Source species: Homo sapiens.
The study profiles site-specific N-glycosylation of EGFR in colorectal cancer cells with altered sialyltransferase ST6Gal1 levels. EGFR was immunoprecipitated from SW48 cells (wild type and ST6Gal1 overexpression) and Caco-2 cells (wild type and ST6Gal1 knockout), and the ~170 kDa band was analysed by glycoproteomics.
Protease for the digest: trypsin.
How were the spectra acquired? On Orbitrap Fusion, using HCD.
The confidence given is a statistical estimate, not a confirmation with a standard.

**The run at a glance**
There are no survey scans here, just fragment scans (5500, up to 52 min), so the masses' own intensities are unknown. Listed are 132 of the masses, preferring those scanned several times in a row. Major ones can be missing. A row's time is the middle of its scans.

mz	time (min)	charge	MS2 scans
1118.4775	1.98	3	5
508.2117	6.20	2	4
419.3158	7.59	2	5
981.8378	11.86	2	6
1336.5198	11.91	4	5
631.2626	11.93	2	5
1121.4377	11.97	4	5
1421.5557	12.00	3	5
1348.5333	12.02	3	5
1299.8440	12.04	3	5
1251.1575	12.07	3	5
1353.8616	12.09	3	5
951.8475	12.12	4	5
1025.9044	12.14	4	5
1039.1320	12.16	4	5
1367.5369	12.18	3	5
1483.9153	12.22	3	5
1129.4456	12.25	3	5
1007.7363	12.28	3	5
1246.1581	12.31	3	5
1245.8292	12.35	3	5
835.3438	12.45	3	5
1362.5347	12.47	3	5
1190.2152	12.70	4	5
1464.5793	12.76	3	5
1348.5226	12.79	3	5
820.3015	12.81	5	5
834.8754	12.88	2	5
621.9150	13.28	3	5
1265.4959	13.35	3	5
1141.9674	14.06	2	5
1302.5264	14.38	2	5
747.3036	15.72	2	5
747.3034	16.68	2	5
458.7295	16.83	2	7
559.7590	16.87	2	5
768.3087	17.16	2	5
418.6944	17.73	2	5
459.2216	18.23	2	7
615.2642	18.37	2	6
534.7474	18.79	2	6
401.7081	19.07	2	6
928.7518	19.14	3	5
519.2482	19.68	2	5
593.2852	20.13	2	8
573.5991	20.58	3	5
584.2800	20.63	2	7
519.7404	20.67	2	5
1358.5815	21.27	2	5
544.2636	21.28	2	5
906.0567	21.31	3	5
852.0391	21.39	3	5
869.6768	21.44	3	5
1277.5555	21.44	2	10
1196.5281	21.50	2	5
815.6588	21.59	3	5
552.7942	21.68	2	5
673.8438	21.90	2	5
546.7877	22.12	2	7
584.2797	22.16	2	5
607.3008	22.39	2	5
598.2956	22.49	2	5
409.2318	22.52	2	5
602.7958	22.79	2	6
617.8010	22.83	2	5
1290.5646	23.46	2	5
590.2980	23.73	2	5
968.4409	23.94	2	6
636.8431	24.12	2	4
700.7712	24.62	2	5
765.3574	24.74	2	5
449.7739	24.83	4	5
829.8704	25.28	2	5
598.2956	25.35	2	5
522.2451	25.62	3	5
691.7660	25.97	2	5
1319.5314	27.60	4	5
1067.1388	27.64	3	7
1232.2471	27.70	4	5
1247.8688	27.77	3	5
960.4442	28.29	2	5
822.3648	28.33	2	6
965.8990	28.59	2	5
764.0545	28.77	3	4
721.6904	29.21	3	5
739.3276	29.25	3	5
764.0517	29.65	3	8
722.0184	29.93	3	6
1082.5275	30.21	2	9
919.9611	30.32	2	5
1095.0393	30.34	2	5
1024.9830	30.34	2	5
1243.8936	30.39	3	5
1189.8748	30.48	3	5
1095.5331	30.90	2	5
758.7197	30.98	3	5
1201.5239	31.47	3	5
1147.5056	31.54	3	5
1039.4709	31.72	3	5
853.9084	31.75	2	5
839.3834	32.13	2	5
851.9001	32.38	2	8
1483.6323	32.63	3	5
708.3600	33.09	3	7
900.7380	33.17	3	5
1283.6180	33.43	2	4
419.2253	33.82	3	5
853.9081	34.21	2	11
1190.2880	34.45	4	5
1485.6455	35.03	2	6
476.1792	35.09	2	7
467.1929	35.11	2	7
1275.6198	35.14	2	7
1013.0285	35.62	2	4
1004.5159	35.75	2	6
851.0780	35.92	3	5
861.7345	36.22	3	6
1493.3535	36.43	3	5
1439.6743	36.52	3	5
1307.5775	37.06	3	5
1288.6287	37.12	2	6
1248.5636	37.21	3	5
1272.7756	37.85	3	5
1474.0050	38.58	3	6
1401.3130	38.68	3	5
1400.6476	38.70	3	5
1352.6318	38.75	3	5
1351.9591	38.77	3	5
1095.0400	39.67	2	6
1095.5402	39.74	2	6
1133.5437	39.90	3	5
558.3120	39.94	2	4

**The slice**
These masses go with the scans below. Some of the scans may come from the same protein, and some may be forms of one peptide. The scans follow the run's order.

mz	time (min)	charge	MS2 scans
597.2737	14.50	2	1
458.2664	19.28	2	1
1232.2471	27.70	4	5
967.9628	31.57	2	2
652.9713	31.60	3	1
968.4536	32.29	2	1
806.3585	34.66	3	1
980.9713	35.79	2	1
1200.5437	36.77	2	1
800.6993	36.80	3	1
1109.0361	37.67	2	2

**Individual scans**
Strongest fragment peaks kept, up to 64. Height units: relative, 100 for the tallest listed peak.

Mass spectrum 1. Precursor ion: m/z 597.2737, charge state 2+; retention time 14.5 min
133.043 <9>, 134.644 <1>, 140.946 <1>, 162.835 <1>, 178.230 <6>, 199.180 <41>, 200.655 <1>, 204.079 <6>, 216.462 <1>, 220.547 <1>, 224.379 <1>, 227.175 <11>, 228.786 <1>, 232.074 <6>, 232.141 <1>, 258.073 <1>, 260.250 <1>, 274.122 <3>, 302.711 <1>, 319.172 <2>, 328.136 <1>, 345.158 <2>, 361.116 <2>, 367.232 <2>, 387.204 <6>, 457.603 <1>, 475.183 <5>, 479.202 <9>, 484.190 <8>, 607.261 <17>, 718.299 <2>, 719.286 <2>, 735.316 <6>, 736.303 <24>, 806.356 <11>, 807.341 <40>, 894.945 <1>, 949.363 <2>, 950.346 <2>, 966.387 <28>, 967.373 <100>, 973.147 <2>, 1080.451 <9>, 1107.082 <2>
Candidates:
* IIC(+57.02)AQ(+0.98)QC(+57.02)SGR (almost certain)
Interpreted peaks: 133.043 imm(C(cam)) | 199.180 a2+ | 204.079 internal-C(+57.02)A-CO | 227.175 b2+ | 232.074 internal-C(+57.02)A | 232.141 y2+ | 274.122 internal-IC(+57.02) | 319.172 y3+ | 345.158 internal-IC(+57.02)A | 361.116 internal-C(+57.02)AQ(+0.98) | 387.204 b3+ | 475.183 y8-H2O++ | 479.202 y4+ | 484.190 y8++ | 607.261 y5+ | 718.299 y6-H2O+ | 736.303 y6+ | 807.341 y7+ | 949.363 y8-H2O+ | 950.346 y8-NH3+ | 967.373 y8+ | 1080.451 y9+

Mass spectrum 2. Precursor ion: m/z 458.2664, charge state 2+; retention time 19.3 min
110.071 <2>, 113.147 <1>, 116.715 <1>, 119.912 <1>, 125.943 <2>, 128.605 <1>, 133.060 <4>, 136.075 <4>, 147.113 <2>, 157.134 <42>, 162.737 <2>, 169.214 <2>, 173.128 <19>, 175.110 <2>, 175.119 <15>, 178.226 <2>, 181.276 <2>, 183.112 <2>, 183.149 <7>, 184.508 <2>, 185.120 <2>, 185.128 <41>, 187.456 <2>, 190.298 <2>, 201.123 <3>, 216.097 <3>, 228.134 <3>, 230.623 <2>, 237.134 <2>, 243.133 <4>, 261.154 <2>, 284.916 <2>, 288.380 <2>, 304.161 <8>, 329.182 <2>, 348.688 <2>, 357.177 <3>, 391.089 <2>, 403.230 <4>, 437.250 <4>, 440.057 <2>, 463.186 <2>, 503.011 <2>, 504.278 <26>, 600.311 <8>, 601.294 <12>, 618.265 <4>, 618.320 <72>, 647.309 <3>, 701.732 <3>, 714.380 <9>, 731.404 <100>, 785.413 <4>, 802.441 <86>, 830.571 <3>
Candidates:
* IALNTVER (almost certain)
Interpreted peaks: 157.134 a2+ | 173.128 internal-TV-CO | 175.119 y1+ | 183.112 internal-TV-H2O | 185.128 b2+ | 201.123 internal-TV | 216.097 internal-NT | 228.134 internal-LN | 304.161 y2+ | 329.182 internal-LNT | 403.230 y3+ | 504.278 y4+ | 600.311 y5-H2O+ | 601.294 y5-NH3+ | 618.320 y5+ | 714.380 y6-NH3+ | 731.404 y6+ | 785.413 y7-NH3+ | 802.441 y7+

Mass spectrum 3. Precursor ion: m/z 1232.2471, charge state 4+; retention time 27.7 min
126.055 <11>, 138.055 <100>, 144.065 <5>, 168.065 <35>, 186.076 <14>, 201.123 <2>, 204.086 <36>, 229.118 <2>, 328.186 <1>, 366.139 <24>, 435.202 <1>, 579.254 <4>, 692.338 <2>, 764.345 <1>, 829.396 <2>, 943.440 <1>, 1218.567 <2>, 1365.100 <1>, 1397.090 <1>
Candidates: no peptide assigned

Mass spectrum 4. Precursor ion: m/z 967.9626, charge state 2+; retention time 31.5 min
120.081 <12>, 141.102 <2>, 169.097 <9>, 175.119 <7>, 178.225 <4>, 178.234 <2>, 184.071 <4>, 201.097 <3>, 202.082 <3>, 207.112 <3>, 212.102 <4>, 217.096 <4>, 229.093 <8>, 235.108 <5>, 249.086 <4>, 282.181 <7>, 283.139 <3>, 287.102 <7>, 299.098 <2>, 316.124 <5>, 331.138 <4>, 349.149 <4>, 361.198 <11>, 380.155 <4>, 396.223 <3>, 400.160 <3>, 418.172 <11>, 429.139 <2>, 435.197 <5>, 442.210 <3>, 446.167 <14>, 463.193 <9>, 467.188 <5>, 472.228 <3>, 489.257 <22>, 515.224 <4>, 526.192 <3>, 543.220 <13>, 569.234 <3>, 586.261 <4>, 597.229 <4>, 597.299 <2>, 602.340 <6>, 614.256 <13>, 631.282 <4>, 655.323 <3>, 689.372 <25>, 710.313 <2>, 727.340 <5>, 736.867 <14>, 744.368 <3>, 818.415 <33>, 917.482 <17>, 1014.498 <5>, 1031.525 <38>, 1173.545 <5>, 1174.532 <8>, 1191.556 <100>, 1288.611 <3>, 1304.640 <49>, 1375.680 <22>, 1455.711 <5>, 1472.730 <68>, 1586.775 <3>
Candidates:
* FSNNPALC(+57.02)NVESIQWR (almost certain)
Interpreted peaks: 120.081 imm(F) | 141.102 internal-PA-CO | 169.097 internal-PA | 175.119 y1+ | 184.071 internal-SN-H2O | 201.097 internal-NN-CO | 202.082 internal-SN | 207.112 a2+ | 212.102 internal-NP | 217.096 b2-H2O+ | 229.093 internal-NN | 235.108 b2+ | 282.181 internal-PAL | 283.139 internal-NPA | 316.124 internal-SNN | 331.138 b3-H2O+ | 349.149 b3+ | 361.198 y2+ | 396.223 internal-NPAL | 435.197 a4+ | 442.210 internal-PALC(+57.02) | 446.167 b4-NH3+ | 463.193 b4+ | 472.228 y3-NH3+ | 489.257 y3+ | 543.220 b5-NH3+ | 602.340 y4+ | 614.256 b6-NH3+ | 631.282 b6+ | 655.323 internal-PALC(+57.02)NV | 689.372 y5+ | 727.340 b7-NH3+ | 736.867 y12++ | 744.368 b7+ | 818.415 y6+ | 917.482 y7+ | 1014.498 y8-NH3+ | 1031.525 y8+ | 1173.545 y9-H2O+ | 1174.532 y9-NH3+ | 1191.556 y9+ | 1304.640 y10+ | 1375.680 y11+ | 1455.711 y12-NH3+ | 1472.730 y12+ | 1586.775 y13+

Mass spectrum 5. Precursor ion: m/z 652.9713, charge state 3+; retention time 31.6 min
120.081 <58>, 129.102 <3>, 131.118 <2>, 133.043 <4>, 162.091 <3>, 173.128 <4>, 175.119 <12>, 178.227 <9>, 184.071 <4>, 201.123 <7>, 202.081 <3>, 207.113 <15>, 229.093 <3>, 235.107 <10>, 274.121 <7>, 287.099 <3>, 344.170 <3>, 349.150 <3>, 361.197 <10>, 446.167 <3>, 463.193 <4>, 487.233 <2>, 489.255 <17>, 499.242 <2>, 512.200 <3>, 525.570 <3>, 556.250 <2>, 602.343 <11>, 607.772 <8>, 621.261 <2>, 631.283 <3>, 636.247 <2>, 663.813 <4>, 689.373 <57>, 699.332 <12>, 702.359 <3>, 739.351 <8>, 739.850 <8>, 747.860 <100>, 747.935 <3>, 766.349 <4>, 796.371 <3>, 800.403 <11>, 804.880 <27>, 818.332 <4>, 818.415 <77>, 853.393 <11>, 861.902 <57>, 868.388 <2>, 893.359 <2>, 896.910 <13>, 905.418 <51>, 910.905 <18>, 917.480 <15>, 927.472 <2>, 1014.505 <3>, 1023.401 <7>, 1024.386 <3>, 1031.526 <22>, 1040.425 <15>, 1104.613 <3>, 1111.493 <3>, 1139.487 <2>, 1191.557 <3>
Candidates: unidentified

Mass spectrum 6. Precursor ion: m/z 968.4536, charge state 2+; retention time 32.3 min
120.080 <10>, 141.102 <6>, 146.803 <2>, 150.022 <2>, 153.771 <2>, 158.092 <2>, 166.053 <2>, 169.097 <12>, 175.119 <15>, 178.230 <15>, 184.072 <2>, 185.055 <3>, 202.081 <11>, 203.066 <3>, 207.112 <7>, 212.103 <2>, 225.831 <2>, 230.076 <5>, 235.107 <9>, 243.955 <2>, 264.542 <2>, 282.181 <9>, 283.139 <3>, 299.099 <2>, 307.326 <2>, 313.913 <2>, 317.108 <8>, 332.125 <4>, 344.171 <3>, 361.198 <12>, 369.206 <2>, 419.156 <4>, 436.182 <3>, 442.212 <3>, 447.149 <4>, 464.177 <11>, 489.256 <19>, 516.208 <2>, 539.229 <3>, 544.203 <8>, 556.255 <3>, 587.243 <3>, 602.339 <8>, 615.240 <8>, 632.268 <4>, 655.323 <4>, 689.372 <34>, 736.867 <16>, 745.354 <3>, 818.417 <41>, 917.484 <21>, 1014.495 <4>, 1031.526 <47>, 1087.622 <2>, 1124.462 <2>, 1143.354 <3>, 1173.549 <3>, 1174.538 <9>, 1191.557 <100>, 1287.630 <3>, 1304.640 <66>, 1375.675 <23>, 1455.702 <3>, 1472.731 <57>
Against scan 4, the neutral mass is about 0.98 Da heavier. Recurring here: that scan's y6+, y7+, y8+, y9+, y10+, y11+, y12+ and y12++. Shifted by that mass: scan 4's b4+ to 464.177, b6+ to 632.268, b7+ to 745.354.
Candidates:
* FSN(+0.98)NPALC(+57.02)NVESIQWR (highly likely)
* FSNN(+0.98)PALC(+57.02)NVESIQWR (less likely)
Interpreted peaks for the first candidate: 120.080 imm(F) | 141.102 internal-PA-CO | 158.092 y1-NH3+ | 169.097 internal-PA | 175.119 y1+ | 185.055 internal-SN(+0.98)-H2O | 202.081 internal-N(+0.98)N-CO | 203.066 internal-SN(+0.98) | 207.112 a2+ | 212.103 internal-NP | 230.076 internal-N(+0.98)N | 235.107 b2+ | 282.181 internal-PAL | 283.139 internal-NPA | 299.099 internal-SN(+0.98)N-H2O | 317.108 internal-SN(+0.98)N | 332.125 b3-H2O+ | 344.171 y2-NH3+ | 361.198 y2+ | 436.182 a4+ | 442.212 internal-PALC(+57.02) | 447.149 b4-NH3+ | 464.177 b4+ | 489.256 y3+ | 544.203 b5-NH3+ | 556.255 internal-PALC(+57.02)N | 602.339 y4+ | 615.240 b6-NH3+ | 632.268 b6+ | 655.323 internal-PALC(+57.02)NV | 689.372 y5+ | 736.867 y12++ | 745.354 b7+ | 818.417 y6+ | 917.484 y7+ | 1014.495 y8-NH3+ | 1031.526 y8+ | 1173.549 y9-H2O+ | 1174.538 y9-NH3+ | 1191.557 y9+ | 1304.640 y10+ | 1375.675 y11+ | 1455.702 y12-NH3+ | 1472.731 y12+

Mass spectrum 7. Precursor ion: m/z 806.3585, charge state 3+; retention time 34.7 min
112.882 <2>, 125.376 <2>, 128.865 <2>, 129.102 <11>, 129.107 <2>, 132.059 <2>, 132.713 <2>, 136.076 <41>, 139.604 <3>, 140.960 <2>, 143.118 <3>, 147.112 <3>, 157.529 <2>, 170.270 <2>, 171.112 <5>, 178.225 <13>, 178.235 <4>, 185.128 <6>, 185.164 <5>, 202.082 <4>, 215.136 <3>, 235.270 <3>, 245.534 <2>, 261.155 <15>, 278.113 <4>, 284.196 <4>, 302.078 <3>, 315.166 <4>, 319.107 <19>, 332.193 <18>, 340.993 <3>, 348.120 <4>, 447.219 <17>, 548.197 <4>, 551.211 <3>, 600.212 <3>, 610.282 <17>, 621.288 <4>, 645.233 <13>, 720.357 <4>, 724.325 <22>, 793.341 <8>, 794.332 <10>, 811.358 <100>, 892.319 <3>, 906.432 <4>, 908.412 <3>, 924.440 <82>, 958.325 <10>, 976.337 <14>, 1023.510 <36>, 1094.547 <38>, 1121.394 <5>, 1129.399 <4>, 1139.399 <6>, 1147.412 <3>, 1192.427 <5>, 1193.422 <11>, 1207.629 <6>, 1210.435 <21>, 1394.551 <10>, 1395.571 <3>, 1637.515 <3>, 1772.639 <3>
Candidates:
* GNM(+15.99)YYEN(+0.98)SYALAVLSNYDANK (highly likely)
Interpreted peaks: 129.102 y1-H2O+ | 136.076 imm(Y) | 143.118 internal-AV-CO | 147.112 y1+ | 171.112 internal-AV | 185.128 internal-AL | 202.082 internal-SN | 261.155 y2+ | 278.113 internal-NY | 284.196 internal-LAV | 302.078 b3-NH3+ | 315.166 y3-NH3+ | 319.107 b3+ | 332.193 y3+ | 447.219 y4+ | 610.282 y5+ | 645.233 b5+ | 724.325 y6+ | 793.341 y7-H2O+ | 794.332 y7-NH3+ | 811.358 y7+ | 906.432 y8-H2O+ | 924.440 y8+ | 958.325 b8-H2O+ | 976.337 b8+ | 1023.510 y9+ | 1094.547 y10+ | 1121.394 b9-H2O+ | 1139.399 b9+ | 1192.427 b10-H2O+ | 1207.629 y11+ | 1210.435 b10+ | 1394.551 b12+

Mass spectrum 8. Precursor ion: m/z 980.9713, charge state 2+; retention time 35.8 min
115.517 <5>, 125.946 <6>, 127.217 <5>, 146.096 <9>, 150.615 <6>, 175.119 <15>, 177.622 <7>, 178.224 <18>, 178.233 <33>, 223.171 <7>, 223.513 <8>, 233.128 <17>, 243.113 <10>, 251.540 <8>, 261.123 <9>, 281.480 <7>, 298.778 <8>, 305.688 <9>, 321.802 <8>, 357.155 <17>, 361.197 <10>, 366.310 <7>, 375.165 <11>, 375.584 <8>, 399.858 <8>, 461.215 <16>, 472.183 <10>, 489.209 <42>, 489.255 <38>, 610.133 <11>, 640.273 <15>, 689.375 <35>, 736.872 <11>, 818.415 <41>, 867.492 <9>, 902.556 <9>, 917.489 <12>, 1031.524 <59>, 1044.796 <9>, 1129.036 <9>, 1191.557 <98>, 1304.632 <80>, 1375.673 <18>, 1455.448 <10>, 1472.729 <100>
Compared with scan 4, this peptide measures about 26.02 Da heavier. The peaks in common include scan 4's y6+, y7+, y8+, y9+, y10+, y11+, y12+ and y12++. Moved by the same mass: scan 4's b2+ to 261.123, b3+ to 375.165, b4+ to 489.209.
Candidates:
* (+26.02)-FSNNPALC(+57.02)NVESIQWR (about even)
Interpreted peaks: 146.096 a1+ | 175.119 y1+ | 233.128 a2+ | 243.113 b2-H2O+ | 261.123 b2+ | 357.155 b3-H2O+ | 361.197 y2+ | 375.165 b3+ | 461.215 a4+ | 472.183 b4-NH3+ | 489.209 b4+ | 489.255 y3+ | 640.273 b6-NH3+ | 689.375 y5+ | 736.872 y12++ | 818.415 y6+ | 917.489 y7+ | 1031.524 y8+ | 1191.557 y9+ | 1304.632 y10+ | 1375.673 y11+ | 1472.729 y12+

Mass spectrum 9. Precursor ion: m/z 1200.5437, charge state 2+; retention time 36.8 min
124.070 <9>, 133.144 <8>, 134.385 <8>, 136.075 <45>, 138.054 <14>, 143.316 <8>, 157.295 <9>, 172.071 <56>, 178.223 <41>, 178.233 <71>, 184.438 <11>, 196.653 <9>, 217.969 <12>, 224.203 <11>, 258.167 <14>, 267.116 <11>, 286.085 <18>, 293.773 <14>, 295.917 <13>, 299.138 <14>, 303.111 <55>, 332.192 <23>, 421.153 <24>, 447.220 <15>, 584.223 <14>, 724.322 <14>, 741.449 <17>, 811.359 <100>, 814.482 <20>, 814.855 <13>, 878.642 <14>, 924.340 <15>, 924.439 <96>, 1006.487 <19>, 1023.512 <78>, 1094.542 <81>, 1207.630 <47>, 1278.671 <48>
Compared with scan 7, the neutral mass is about 16.98 Da lighter. Recurring here: scan 7's y3+, y4+, y6+, y7+, y8+, y9+, y10+ and y11+.
Candidates:
* GNMYYENSYALAVLSNYDANK (almost certain)
Interpreted peaks: 136.075 imm(Y) | 172.071 b2+ | 286.085 b3-NH3+ | 303.111 b3+ | 332.192 y3+ | 447.220 y4+ | 724.322 y6+ | 811.359 y7+ | 924.439 y8+ | 1006.487 y9-NH3+ | 1023.512 y9+ | 1094.542 y10+ | 1207.630 y11+ | 1278.671 y12+

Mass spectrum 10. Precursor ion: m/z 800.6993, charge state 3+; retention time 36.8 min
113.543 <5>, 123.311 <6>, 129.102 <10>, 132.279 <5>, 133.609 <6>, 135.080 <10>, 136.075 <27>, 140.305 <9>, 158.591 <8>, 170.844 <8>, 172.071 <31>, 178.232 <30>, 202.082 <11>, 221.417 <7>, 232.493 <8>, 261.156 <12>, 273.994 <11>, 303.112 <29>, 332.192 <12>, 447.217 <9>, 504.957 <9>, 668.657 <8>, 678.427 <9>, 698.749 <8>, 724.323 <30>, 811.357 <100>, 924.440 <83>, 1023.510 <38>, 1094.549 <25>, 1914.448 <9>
Same neutral mass as scan 9, at another charge and at about the same time. The peaks in common include that scan's b3+, y3+, y4+, y6+, y7+, y8+, y9+ and y10+.
Candidates:
* GNMYYENSYALAVLSNYDANK (almost certain)
Interpreted peaks: 129.102 y1-H2O+ | 136.075 imm(Y) | 172.071 b2+ | 202.082 internal-NS | 261.156 y2+ | 303.112 b3+ | 332.192 y3+ | 447.217 y4+ | 724.323 y6+ | 811.357 y7+ | 924.440 y8+ | 1023.510 y9+ | 1094.549 y10+

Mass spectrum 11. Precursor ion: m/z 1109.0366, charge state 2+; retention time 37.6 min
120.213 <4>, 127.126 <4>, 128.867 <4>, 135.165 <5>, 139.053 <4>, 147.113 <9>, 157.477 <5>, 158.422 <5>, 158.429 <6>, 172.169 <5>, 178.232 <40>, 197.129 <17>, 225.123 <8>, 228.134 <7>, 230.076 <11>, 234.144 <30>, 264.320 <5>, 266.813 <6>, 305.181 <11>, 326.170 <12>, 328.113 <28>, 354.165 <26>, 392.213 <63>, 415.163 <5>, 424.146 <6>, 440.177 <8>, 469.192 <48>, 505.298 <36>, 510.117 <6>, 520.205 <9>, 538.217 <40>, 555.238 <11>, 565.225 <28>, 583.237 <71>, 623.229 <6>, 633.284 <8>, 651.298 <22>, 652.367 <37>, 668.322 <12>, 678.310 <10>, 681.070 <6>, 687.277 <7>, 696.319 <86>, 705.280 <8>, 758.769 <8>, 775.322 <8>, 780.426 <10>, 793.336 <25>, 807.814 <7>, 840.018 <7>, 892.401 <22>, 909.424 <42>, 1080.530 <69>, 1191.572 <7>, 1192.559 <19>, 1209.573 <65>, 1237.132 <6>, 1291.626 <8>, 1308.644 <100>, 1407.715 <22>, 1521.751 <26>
Candidates:
* (-17.03)-QDIDLGAGREVFDYSHRQK (less likely)
* VPEADSQLTEKM(+15.99)THEASTVK (less likely)
Interpreted peaks for the first candidate: 147.113 y1+ | 668.322 a7+ | 678.310 b7-H2O+ | 696.319 b7+ | 892.401 b9-NH3+ | 909.424 b9+ | 1080.530 y8+ | 1291.626 y10-NH3+ | 1308.644 y10+ | 1521.751 y12+

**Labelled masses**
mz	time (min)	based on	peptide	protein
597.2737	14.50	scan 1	IIC(+57.02)AQ(+0.98)QC(+57.02)SGR	EGFR
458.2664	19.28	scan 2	IALNTVER	EGFR
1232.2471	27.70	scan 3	unassigned	-
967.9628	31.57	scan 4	FSNNPALC(+57.02)NVESIQWR	EGFR
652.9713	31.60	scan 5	unassigned	-
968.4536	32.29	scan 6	FSN(+0.98)NPALC(+57.02)NVESIQWR (site uncertain)	EGFR
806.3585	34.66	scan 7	GNM(+15.99)YYEN(+0.98)SYALAVLSNYDANK	EGFR
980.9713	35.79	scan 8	(+26.02)-FSNNPALC(+57.02)NVESIQWR (uncertain)	EGFR, if the peptide is right
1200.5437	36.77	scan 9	GNMYYENSYALAVLSNYDANK	EGFR
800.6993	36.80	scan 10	GNMYYENSYALAVLSNYDANK	EGFR
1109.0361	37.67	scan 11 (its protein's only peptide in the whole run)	(-17.03)-QDIDLGAGREVFDYSHRQK (only a guess)	NFE2L1, if the peptide is right (rests on one peptide)

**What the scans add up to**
- Scans 1, 2, 4, 6, 7, 9 and 10: 4 peptides of Epidermal growth factor receptor (EGFR, P00533). These scans cover residues 91-98, 109-129, 150-165 and 213-222 of its 1210 residues. Scan 8 may belong here too.